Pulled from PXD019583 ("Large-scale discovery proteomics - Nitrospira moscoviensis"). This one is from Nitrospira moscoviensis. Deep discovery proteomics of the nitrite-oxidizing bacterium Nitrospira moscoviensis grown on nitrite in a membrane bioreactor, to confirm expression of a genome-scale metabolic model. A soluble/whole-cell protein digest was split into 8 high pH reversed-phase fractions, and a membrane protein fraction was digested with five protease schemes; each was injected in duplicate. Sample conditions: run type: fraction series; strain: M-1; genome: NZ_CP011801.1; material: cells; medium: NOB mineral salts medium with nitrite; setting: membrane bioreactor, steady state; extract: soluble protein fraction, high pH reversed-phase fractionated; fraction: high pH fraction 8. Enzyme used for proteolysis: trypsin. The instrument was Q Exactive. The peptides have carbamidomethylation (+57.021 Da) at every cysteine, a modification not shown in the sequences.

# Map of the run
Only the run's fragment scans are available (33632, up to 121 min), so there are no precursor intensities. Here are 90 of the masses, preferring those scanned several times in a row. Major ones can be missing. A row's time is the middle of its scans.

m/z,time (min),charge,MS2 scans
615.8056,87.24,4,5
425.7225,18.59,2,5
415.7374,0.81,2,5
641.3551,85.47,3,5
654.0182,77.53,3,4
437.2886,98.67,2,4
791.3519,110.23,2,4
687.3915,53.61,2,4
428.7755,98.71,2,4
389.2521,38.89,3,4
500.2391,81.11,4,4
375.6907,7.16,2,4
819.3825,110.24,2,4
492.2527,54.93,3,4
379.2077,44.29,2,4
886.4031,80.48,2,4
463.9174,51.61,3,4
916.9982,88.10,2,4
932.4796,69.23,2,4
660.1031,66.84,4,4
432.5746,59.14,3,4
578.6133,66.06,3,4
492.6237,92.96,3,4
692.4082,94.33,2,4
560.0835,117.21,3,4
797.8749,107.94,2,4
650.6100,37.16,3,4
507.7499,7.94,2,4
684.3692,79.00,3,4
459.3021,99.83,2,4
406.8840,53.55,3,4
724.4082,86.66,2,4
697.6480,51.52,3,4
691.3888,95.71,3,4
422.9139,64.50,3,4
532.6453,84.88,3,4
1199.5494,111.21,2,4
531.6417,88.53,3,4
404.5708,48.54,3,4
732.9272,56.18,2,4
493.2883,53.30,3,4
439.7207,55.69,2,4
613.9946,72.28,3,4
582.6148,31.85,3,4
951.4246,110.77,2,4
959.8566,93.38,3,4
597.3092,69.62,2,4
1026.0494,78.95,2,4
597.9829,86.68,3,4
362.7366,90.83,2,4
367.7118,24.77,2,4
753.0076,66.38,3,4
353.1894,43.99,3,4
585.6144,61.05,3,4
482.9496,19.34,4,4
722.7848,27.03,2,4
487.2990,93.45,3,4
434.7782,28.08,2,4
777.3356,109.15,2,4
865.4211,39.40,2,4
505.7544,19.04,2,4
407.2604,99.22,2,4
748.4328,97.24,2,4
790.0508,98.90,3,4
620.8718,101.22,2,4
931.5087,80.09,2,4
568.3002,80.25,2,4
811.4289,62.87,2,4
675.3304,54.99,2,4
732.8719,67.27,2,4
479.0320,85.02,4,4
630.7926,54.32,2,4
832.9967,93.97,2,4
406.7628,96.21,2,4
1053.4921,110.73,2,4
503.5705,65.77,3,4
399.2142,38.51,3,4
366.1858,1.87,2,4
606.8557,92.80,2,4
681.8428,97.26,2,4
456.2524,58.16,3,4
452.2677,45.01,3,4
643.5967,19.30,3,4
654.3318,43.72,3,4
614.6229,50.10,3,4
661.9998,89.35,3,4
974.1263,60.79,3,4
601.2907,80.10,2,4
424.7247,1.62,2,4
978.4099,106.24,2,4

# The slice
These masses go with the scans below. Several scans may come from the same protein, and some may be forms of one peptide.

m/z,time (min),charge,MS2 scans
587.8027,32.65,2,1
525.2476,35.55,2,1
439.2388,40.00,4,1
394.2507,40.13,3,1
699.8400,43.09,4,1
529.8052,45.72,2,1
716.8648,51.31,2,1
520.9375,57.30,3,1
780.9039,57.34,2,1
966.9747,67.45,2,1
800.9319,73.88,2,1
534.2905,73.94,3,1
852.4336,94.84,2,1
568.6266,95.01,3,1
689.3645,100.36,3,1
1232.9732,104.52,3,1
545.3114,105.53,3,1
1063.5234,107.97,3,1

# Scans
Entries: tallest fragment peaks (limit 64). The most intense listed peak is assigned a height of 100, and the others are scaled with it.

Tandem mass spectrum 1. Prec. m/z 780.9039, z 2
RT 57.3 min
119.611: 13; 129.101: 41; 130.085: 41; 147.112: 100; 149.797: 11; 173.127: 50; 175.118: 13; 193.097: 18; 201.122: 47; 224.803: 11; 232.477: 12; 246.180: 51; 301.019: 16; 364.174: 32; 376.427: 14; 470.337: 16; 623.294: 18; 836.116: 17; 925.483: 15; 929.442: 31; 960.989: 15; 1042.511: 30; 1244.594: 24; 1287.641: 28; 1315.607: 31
Explained peaks: 147.112 y1 +K; 246.180 y2 +V; 201.122 b2 +SI; 1042.511 b10; 1244.594 b12 +MA; 129.101 y1-H2O; 130.085 y1-NH3; 173.127 a2
Candidate peptides:
  SIVGDDRADIMAAVK	high
Protein: CinA-like protein (cinA, A0A0K2GDC1)

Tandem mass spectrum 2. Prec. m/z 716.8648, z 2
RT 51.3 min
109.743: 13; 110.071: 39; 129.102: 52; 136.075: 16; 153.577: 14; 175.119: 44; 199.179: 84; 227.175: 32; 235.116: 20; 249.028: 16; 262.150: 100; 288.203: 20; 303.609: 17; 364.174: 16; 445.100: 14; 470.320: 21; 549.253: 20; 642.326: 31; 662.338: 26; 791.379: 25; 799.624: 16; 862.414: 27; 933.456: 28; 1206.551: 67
Explained peaks: 175.119 y1 +R; 262.150 y2 +S; 549.253 y5 +TAD; 662.338 y6 +I; 791.379 y7 +E; 862.414 y8 +A; 933.456 y9 +A; 1206.551 y12 +GSE; 227.175 b2 +LL; 199.179 a2
Candidate peptides:
  LLGSEAAEITADSR	very high
Protein: GspL cytoplasmic actin-ATPase-like domain-containing protein (NITMOv2_3363, A0A0K2GFL8)

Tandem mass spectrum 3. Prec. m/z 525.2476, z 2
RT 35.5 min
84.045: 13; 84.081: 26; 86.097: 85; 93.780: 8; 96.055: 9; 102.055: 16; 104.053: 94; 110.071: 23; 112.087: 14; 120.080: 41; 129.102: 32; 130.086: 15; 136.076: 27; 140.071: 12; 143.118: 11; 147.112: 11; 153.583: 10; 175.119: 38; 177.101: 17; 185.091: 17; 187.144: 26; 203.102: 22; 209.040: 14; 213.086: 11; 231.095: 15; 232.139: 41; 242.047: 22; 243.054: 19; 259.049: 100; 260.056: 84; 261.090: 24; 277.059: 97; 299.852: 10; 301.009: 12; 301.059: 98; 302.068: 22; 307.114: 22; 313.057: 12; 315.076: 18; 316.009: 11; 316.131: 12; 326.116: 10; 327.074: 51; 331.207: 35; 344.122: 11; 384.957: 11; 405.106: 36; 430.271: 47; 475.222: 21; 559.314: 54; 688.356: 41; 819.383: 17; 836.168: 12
Explained peaks: 175.119 y1 +R; 232.139 y2 +G; 331.207 y3 +V; 430.271 y4 +V; 559.314 y5 +E; 688.356 y6 +E; 819.383 y7 +M; 231.095 b2 +ET; 213.086 b2-H2O; 344.122 b3-H2O; 102.055 a1; 203.102 a2; 84.045 Imm-E-H2O; 104.053 Imm-M; 112.087 Imm-R-NH3
Candidate peptides:
  ETMEEVVGR	very high
Protein: CinA-like protein (cinA, A0A0K2GDC1)

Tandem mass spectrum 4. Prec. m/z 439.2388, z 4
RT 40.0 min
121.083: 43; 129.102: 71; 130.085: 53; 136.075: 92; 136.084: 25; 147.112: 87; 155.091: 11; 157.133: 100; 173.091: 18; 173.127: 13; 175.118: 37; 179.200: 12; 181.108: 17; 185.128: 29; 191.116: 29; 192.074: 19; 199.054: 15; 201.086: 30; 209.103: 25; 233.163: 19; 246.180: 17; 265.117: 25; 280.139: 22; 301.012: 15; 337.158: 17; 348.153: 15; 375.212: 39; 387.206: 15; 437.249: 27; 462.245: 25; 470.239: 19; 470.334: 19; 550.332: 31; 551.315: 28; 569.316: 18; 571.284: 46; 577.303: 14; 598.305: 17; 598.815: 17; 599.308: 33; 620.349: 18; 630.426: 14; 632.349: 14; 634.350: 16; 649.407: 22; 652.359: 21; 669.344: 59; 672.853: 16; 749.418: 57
Explained peaks: 147.112 y1 +K; 246.180 y2 +V; 551.315 y5 +GTF; 652.359 y6 +T; 749.418 y7 +P; 375.212 y7²⁺; 129.102 y1-H2O; 130.085 y1-NH3; 634.350 y6-H2O; 191.116 a2; 280.139 internal AAH; 337.158 internal AHQ
Candidate peptides:
  FAAHQLVTHPTGTFVK	high
Protein: Lipopolysaccharide core biosynthesis glycosyltransferase KdtX (kdtX, A0A0K2GG56)

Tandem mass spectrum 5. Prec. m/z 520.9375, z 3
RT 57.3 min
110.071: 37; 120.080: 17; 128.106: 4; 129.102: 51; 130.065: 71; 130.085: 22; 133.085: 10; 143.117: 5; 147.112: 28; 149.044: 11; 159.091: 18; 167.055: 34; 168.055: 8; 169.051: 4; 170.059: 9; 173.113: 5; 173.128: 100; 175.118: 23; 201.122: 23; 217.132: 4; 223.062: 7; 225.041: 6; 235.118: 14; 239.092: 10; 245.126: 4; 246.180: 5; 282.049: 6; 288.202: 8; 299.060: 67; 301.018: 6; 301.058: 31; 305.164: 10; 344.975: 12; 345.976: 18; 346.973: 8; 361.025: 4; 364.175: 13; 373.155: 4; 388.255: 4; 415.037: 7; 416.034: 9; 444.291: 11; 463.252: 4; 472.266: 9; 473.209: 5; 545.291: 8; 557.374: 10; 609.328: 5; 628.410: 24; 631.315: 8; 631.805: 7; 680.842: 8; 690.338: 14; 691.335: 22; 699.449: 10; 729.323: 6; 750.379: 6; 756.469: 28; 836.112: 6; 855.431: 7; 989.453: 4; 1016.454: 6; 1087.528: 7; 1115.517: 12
Same neutral mass as scan 1, at another charge and at about the same time. Shared peaks include scan 1's b2, y1 and y2.
Explained peaks: 147.112 y1 +K; 246.180 y2 +V; 388.255 y4 +AA; 545.291 y10²⁺; 631.315 y12²⁺ +GD; 680.842 y13²⁺ +V; 201.122 b2 +SI; 129.102 y1-H2O; 130.085 y1-NH3; 173.128 a2
Candidate peptides:
  SIVGDDRADIMAAVK	high
Protein: CinA-like protein (cinA, A0A0K2GDC1)

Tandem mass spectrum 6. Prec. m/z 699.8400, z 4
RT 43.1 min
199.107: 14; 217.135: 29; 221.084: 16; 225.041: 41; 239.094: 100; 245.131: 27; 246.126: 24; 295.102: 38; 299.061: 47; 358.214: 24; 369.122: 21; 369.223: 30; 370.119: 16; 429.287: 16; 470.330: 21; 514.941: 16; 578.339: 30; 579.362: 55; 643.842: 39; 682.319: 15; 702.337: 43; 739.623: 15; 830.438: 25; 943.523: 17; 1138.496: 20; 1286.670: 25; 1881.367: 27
Explained peaks: 369.223 y3 +PPR; 579.362 y5 +PL; 1286.670 y12; 643.842 y12²⁺; 199.107 b2 +TP; 1138.496 b10
Candidate peptides:
  TPPDREEPSEVDGTPVSASHEPLPPR	low
Protein: Chemotaxis methyl-accepting receptor HlyB-like 4HB MCP domain-containing protein (NITMOv2_4295, A0A0K2GJ58), if the peptide is right

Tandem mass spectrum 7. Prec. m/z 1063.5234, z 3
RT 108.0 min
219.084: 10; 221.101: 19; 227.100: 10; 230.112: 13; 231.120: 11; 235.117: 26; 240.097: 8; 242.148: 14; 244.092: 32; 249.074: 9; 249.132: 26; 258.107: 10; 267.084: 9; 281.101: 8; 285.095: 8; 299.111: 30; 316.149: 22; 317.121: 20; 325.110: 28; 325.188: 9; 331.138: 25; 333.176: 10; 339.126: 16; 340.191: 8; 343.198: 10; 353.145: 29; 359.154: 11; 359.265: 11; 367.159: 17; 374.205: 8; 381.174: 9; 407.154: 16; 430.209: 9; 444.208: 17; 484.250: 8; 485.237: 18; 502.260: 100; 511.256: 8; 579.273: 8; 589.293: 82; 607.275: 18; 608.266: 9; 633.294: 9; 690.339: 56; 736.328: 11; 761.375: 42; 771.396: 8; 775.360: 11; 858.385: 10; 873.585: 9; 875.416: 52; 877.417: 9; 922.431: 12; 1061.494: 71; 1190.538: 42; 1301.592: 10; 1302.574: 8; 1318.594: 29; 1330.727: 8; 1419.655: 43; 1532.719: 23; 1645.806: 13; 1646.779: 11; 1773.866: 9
Explained peaks: 502.260 y4; 589.293 y5 +S; 690.339 y6 +T; 761.375 y7 +A; 875.416 y8 +N; 1061.494 y9 +W; 1190.538 y10 +E; 1318.594 y11 +Q; 1419.655 y12 +T; 1532.719 y13 +L; 1645.806 y14 +L; 1773.866 y15 +Q; 316.149 b3 +SLD; 444.208 b4 +Q; 607.275 b5 +Y; 484.250 y4-H2O; 485.237 y4-NH3; 858.385 y8-NH3; 736.328 b6-H2O; 922.431 b8-H2O; 579.273 a5; 230.112 internal TQ; 240.097 internal QE-H2O; 242.148 internal IQ; 244.092 internal DQ; 258.107 internal QE; 325.188 internal TIQ-H2O; 343.198 internal TIQ; 359.154 internal TQE; 407.154 internal DQY
Candidate peptides:
  SLDQYFSVASTTIQLLTQEWNATSPTER selected as M+2	very high
Protein: Chemotaxis methyl-accepting receptor HlyB-like 4HB MCP domain-containing protein (NITMOv2_4295, A0A0K2GJ58)

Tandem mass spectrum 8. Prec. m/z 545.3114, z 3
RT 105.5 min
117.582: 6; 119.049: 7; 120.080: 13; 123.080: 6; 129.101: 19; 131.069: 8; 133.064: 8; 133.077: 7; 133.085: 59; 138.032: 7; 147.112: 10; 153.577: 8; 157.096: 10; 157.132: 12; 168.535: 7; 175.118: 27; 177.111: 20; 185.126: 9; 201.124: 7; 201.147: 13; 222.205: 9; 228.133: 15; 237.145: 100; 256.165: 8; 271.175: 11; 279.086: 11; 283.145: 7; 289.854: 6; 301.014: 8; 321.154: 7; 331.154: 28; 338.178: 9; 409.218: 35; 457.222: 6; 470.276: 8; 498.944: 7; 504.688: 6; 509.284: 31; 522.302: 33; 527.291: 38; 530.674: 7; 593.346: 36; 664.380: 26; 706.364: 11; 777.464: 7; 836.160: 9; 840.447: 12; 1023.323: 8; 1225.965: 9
Explained peaks: none made
Candidate peptides: not identified

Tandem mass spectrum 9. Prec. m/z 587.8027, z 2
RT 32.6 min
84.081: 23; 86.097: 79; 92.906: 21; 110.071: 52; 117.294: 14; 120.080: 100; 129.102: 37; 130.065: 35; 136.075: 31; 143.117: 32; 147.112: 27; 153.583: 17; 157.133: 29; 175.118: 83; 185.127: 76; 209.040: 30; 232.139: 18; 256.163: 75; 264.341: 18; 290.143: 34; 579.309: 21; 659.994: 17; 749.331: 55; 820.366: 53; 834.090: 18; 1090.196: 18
Explained peaks: 175.118 y1 +R; 290.143 y2 +D; 749.331 y7; 820.366 y8 +A; 185.127 b2 +AL; 256.163 b3 +A; 157.133 a2; 86.097 Imm-L/I
Candidate peptides:
  ALAVAGSVTDDR	very high
Protein: 3-oxoacyl-[acyl-carrier-protein] reductase FabG (fabG, A0A0K2G7G5)

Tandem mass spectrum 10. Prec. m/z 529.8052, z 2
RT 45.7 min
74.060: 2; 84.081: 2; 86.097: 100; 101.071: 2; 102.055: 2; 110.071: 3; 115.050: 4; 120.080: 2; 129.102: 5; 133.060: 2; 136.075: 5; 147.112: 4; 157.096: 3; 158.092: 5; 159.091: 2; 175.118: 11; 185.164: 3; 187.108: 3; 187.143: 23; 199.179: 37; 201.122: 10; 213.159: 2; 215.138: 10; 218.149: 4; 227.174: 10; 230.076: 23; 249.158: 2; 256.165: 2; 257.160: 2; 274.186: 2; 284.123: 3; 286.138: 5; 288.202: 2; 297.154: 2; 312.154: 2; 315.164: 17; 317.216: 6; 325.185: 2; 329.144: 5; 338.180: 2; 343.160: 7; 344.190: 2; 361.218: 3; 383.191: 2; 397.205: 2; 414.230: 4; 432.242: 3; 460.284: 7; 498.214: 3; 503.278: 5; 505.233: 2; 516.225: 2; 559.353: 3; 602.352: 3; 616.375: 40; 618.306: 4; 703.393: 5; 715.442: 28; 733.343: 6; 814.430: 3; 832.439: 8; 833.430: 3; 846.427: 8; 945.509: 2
Explained peaks: 147.112 y1 +K; 218.149 y2 +A; 317.216 y3 +V; 432.242 y4 +D; 503.278 y5 +A; 602.352 y6 +V; 703.393 y7 +T; 832.439 y8 +E; 227.174 b2 +LL; 129.102 y1-H2O; 201.122 y2-NH3; 414.230 y4-H2O; 814.430 y8-H2O; 199.179 a2; 286.138 internal VAD; 74.060 Imm-T; 84.081 Imm-K-NH3; 86.097 Imm-L/I; 102.055 Imm-E
Candidate peptides:
  LLETVADVAK	very high
Protein: Chemotaxis methyl-accepting receptor HlyB-like 4HB MCP domain-containing protein (NITMOv2_4295, A0A0K2GJ58)
Another precursor seems to contribute: GGDIVGVVSVR [z=2] - 115.050 b2; 175.118 y1; 230.076 b3; 274.186 y2; 343.160 b4; 361.218 y3; 460.284 y4; 559.353 y5; 616.375 y6; 715.442 y7

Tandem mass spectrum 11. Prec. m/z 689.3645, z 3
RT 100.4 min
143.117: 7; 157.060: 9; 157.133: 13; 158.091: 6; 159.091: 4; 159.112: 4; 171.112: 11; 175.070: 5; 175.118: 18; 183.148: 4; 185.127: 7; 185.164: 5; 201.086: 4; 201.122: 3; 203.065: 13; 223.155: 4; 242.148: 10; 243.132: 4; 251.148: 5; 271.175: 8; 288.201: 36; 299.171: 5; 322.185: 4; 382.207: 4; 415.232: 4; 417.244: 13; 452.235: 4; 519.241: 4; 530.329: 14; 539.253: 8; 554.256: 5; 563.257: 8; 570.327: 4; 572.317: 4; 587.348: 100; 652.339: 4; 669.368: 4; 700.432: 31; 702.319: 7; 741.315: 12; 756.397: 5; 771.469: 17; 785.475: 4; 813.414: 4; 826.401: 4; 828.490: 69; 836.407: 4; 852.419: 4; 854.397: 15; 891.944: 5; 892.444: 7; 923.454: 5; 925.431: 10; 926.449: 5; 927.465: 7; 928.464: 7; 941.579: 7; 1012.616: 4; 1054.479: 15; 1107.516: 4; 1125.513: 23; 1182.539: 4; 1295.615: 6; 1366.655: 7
Explained peaks: 175.118 y1 +R; 288.201 y2 +L; 417.244 y3 +E; 530.329 y4 +I; 587.348 y5 +G; 700.432 y6 +L; 771.469 y7 +A; 828.490 y8 +G; 941.579 y9 +L; 1012.616 y10 +A; 203.065 b2 +SD; 741.315 b7; 854.397 b8 +I; 925.431 b9 +A; 1054.479 b10 +E; 1125.513 b11 +A; 563.257 b11²⁺; 1295.615 b13 +LG; 1366.655 b14 +A; 158.091 y1-NH3; 271.175 y2-NH3; 570.327 y5-NH3; 554.256 b11-H2O²⁺; 175.070 a2; 826.401 a8; 143.117 internal LG-CO; 157.133 internal IA-CO; 171.112 internal LG; 185.127 internal IA; 201.086 internal AE; 201.122 internal SL; 223.155 internal LH-CO; 242.148 internal ALG; 243.132 internal IE; 251.148 internal LH; 299.171 internal GALG; 322.185 internal HIA
Candidate peptides:
  SDSNSLHIAEALGALGIELR	very high
Protein: CinA-like protein (cinA, A0A0K2GDC1)

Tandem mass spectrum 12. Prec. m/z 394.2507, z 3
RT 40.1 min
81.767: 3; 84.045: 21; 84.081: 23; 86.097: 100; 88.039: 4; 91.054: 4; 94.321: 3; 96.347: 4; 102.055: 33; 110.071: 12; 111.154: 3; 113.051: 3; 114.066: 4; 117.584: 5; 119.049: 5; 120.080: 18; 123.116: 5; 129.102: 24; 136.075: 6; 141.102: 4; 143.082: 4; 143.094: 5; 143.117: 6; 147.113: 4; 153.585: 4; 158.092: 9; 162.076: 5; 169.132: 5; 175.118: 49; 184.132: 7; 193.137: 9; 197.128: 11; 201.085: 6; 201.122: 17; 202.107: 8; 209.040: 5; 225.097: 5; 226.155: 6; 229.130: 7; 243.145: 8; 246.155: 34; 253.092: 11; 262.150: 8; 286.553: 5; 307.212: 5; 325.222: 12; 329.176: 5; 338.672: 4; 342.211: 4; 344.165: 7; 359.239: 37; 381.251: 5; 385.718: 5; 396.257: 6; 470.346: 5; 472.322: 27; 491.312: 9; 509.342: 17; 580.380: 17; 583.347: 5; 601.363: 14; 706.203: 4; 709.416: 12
Explained peaks: 175.118 y1 +R; 246.155 y2 +A; 359.239 y3 +I; 472.322 y4 +L; 601.363 y5 +E; 226.155 b2 +KP; 325.222 b3 +V; 509.342 b5 +IA; 580.380 b6 +A; 709.416 b7 +E; 158.092 y1-NH3; 229.130 y2-NH3; 342.211 y3-NH3; 307.212 b3-H2O; 143.082 internal AA; 169.132 internal PV-CO; 197.128 internal PV; 201.085 internal AE; 381.251 internal PVIA; 84.045 Imm-E-H2O; 84.081 Imm-K-NH3; 86.097 Imm-L/I; 102.055 Imm-E
Candidate peptides:
  KPVIAAELIAR	very high
Protein: Putative Response regulator, CheY-like (NITMOv2_2130, A0A0K2GD68)

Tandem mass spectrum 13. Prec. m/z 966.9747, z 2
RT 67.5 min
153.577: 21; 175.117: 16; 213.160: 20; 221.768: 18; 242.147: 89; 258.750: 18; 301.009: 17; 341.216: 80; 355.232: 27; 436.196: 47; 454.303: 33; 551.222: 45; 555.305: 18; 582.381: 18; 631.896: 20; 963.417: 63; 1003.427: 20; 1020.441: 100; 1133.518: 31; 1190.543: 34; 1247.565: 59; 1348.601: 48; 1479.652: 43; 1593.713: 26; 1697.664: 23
Explained peaks: 175.117 y1 +R; 436.196 y3 +CT; 551.222 y4 +D; 963.417 y8; 1020.441 y9 +G; 1133.518 y10 +L; 1190.543 y11 +G; 1247.565 y12 +G; 1348.601 y13 +T; 1479.652 y14 +M; 242.147 b3 +AAV; 341.216 b4 +V; 454.303 b5 +I; 1003.427 y9-NH3; 213.160 internal VI
Candidate peptides:
  AAVVIMTGGLGPTVDDCTR	very high
Protein: CinA-like protein (cinA, A0A0K2GDC1)

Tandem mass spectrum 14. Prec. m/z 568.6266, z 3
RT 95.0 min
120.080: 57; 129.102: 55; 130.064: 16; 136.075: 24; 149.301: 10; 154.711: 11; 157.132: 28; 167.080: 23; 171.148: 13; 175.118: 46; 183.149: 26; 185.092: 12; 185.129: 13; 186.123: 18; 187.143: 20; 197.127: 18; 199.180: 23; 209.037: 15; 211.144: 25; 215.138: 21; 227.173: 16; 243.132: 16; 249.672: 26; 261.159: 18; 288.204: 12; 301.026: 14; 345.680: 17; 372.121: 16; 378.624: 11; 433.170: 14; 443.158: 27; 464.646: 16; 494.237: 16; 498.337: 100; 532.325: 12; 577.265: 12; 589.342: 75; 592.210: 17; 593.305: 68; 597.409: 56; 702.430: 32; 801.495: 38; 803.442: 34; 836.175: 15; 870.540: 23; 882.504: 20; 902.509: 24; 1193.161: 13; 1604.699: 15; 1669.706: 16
Explained peaks: 175.118 y1 +R; 288.204 y2 +L; 498.337 y4 +PL; 249.672 y4²⁺; 597.409 y5 +V; 870.540 y8 +SSV; 592.210 b5; 372.121 b3-H2O; 443.158 b4-H2O
Candidate peptides:
  EMEAMLESSVVPLLR	high
Protein: CinA-like protein (cinA, A0A0K2GDC1)
Another precursor seems to contribute: HAGIDVPIVVLGPLFR [z=3] - 494.237 b5; 532.325 y4; 589.342 y5; 593.305 b6; 702.430 y6; 801.495 y7; 803.442 b8; 902.509 b9

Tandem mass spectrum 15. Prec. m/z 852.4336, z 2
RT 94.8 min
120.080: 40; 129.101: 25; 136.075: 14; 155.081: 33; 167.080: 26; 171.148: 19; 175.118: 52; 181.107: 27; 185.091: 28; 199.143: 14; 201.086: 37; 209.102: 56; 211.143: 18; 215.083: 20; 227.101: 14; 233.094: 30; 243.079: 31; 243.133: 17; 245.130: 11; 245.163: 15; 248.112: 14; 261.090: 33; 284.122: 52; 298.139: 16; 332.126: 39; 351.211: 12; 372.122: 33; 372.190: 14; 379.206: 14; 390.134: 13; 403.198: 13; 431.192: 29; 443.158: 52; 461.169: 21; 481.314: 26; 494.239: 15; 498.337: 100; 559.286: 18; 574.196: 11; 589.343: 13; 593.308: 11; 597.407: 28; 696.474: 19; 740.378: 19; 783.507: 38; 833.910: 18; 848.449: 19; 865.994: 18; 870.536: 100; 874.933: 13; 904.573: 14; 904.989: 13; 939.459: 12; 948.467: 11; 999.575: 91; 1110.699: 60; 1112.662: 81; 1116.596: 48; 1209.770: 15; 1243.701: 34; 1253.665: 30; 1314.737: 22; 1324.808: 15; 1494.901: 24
Same neutral mass as scan 14, at another charge and at about the same time. Shared peaks include scan 14's y1, y4, y5 and y8.
Explained peaks: 175.118 y1 +R; 498.337 y4 +PLL; 597.407 y5 +V; 696.474 y6 +V; 783.507 y7 +S; 870.536 y8 +S; 999.575 y9 +E; 1112.662 y10 +L; 1243.701 y11 +M; 1314.737 y12 +A; 261.090 b2 +EM; 390.134 b3 +E; 461.169 b4 +A; 481.314 y4-NH3; 243.079 b2-H2O; 372.122 b3-H2O; 443.158 b4-H2O; 574.196 b5-H2O; 233.094 a2; 171.148 internal VV-CO; 199.143 internal VV; 201.086 internal EA; 211.143 internal PL; 243.133 internal LE; 245.130 internal ML; 332.126 internal MEA
Candidate peptides:
  EMEAMLESSVVPLLR	very high
Protein: CinA-like protein (cinA, A0A0K2GDC1)
Another precursor seems to contribute: HAGIDVPIVVLGPLFR [z=2] - 209.102 b2; 379.206 b4; 589.343 y5; 1110.699 y10; 1209.770 y11; 1494.901 y14

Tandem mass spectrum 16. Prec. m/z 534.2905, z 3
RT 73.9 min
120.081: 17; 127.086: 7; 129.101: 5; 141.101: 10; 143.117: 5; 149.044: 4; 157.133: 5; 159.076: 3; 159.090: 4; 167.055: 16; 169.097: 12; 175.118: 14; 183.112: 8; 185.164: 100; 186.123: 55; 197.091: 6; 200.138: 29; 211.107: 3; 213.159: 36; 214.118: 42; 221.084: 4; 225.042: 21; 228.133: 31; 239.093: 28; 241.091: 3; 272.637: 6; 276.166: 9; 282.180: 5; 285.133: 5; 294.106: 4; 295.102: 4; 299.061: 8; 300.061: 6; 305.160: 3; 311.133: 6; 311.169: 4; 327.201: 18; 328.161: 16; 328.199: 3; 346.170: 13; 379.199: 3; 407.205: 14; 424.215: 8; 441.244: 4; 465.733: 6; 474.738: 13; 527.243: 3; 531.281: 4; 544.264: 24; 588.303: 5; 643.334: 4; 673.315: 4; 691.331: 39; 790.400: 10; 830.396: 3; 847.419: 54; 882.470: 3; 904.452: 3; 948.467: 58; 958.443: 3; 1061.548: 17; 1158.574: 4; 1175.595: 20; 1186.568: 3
Explained peaks: 175.118 y1 +R; 276.166 y2 +T; 407.205 y3 +M; 544.264 y4 +H; 272.637 y4²⁺; 691.331 y5 +F; 346.170 y5²⁺; 790.400 y6 +V; 847.419 y7 +G; 424.215 y7²⁺; 948.467 y8 +T; 474.738 y8²⁺; 1061.548 y9 +L; 531.281 y9²⁺; 1175.595 y10 +N; 588.303 y10²⁺; 213.159 b2 +VL; 327.201 b3 +N; 673.315 y5-H2O; 830.396 y7-NH3; 465.733 y8-H2O²⁺; 1158.574 y10-NH3; 185.164 a2; 159.076 internal TG; 186.123 internal NV-CO; 200.138 internal LN-CO; 214.118 internal NV; 228.133 internal LN; 285.133 internal FH; 328.161 internal NVN; 441.244 internal LNVN; 120.081 Imm-F
Candidate peptides:
  VLNVNLTGVFHMTR	very high
Protein: 3-oxoacyl-[acyl-carrier-protein] reductase FabG (fabG, A0A0K2G7G5)

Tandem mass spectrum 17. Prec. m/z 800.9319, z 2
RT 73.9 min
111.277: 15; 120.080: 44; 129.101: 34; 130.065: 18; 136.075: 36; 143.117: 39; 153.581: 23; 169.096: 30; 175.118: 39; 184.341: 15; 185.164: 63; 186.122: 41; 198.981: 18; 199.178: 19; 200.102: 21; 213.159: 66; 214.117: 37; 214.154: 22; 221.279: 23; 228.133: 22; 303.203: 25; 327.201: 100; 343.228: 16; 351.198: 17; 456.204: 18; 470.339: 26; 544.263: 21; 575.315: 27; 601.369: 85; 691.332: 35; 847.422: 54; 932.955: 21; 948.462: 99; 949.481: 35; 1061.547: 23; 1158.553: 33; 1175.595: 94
The same neutral mass as scan 16, in a different charge state and at about the same time. The peaks in common include that scan's b3, y1, y4, y5, y7, y8, y9 and y10.
Explained peaks: 175.118 y1 +R; 544.263 y4 +HMT; 691.332 y5 +F; 847.422 y7 +GV; 948.462 y8 +T; 1061.547 y9 +L; 1175.595 y10 +N; 213.159 b2 +VL; 327.201 b3 +N; 185.164 a2; 186.122 internal NV-CO; 214.117 internal NV; 228.133 internal LN; 120.080 Imm-F
Candidate peptides:
  VLNVNLTGVFHMTR	very high
Protein: 3-oxoacyl-[acyl-carrier-protein] reductase FabG (fabG, A0A0K2G7G5)

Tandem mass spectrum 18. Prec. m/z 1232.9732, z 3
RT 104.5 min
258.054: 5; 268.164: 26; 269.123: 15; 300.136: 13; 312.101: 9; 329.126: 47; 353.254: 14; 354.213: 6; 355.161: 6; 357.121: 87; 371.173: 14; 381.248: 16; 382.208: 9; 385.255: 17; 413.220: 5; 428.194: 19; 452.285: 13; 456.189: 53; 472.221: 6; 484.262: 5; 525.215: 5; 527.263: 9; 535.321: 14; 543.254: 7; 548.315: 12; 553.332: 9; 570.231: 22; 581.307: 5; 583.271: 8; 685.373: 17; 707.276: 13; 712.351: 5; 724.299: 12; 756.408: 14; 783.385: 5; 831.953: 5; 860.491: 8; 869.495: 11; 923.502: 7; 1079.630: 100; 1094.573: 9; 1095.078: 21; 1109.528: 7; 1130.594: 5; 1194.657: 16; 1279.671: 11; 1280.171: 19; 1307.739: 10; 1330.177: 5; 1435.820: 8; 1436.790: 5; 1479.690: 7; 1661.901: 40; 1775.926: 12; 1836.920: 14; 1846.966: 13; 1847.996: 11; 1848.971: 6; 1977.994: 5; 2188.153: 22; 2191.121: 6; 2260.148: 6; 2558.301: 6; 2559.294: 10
Explained peaks: 385.255 y3 +PIR; 548.315 y4 +Y; 685.373 y5 +H; 756.408 y6 +A; 869.495 y7 +L; 1079.630 y9 +PI; 1194.657 y10 +D; 1307.739 y11 +L; 1435.820 y12 +Q; 1661.901 y14 +PE; 1775.926 y15 +N; 1846.966 y16 +A; 1977.994 y17 +M; 2188.153 y19 +PL; 1094.573 y19²⁺; 2558.301 y23; 1279.671 y23²⁺; 1330.177 y24²⁺ +T; 258.054 b2-NH3; 357.121 b3-NH3; 456.189 b4-NH3; 570.231 b5-NH3; 724.299 b7-NH3; 268.164 internal PGL; 269.123 internal NPG; 300.136 internal PMA; 355.161 internal PEQ; 371.173 internal PMAA; 381.248 internal PGLI; 382.208 internal NPGL; 413.220 internal APLM; 452.285 internal PGLIA; 527.263 internal PLMAN; 553.332 internal PGLIAT; 581.307 internal PMAAPL; 583.271 internal PEQLD; 1095.078 y19²⁺ isotope; 1280.171 y23²⁺ isotope; 2559.294 y23 isotope
Candidate peptides:
  CNVVNPGLIATPMAAPLMANPEQLDPILAHYPIR	high
Protein: 3-oxoacyl-[acyl-carrier-protein] reductase FabG (fabG, A0A0K2G7G5)

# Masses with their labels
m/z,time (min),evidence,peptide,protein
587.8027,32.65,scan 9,ALAVAGSVTDDR,fabG
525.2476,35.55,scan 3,ETMEEVVGR,cinA
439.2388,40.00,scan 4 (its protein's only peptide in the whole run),FAAHQLVTHPTGTFVK,kdtX (rests on one peptide)
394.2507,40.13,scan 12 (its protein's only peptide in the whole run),KPVIAAELIAR,"Putative Response regulator, CheY-like (A0A0K2GD68) (rests on one peptide)"
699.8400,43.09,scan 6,TPPDREEPSEVDGTPVSASHEPLPPR (uncertain),"Chemotaxis methyl-accepting receptor HlyB-like 4HB MCP domain-containing protein (A0A0K2GJ58), if the peptide is right"
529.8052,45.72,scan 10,LLETVADVAK,Chemotaxis methyl-accepting receptor HlyB-like 4HB MCP domain-containing protein (A0A0K2GJ58)
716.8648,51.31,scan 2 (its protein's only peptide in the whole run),LLGSEAAEITADSR,GspL cytoplasmic actin-ATPase-like domain-containing protein (A0A0K2GFL8) (rests on one peptide)
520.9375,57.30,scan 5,SIVGDDRADIMAAVK,cinA
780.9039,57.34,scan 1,SIVGDDRADIMAAVK,cinA
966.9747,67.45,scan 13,AAVVIMTGGLGPTVDDCTR,cinA
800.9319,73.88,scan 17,VLNVNLTGVFHMTR,fabG
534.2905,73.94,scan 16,VLNVNLTGVFHMTR,fabG
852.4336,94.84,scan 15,EMEAMLESSVVPLLR,cinA
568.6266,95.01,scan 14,EMEAMLESSVVPLLR,cinA
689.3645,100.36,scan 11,SDSNSLHIAEALGALGIELR,cinA
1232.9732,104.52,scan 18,CNVVNPGLIATPMAAPLMANPEQLDPILAHYPIR,fabG
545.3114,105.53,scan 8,unlabelled,-
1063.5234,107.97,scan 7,SLDQYFSVASTTIQLLTQEWNATSPTER selected as M+2,Chemotaxis methyl-accepting receptor HlyB-like 4HB MCP domain-containing protein (A0A0K2GJ58)

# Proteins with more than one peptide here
- Scans 1, 3, 5, 11, 13, 14 and 15: 5 peptides of CinA-like protein (cinA, A0A0K2GDC1). These scans cover residues 28-47, 50-64, 70-88, 165-179 and 270-278 of its 430 residues.
- Scans 7 and 10: 2 peptides of Chemotaxis methyl-accepting receptor HlyB-like 4HB MCP domain-containing protein (NITMOv2_4295, A0A0K2GJ58). These scans cover residues 126-153 and 182-191 of its 260 residues. Scan 6 may belong here too.
- Scans 9, 16, 17 and 18: 3 peptides of 3-oxoacyl-[acyl-carrier-protein] reductase FabG (fabG, A0A0K2G7G5). These scans cover residues 57-68, 111-124 and 181-214 of its 251 residues.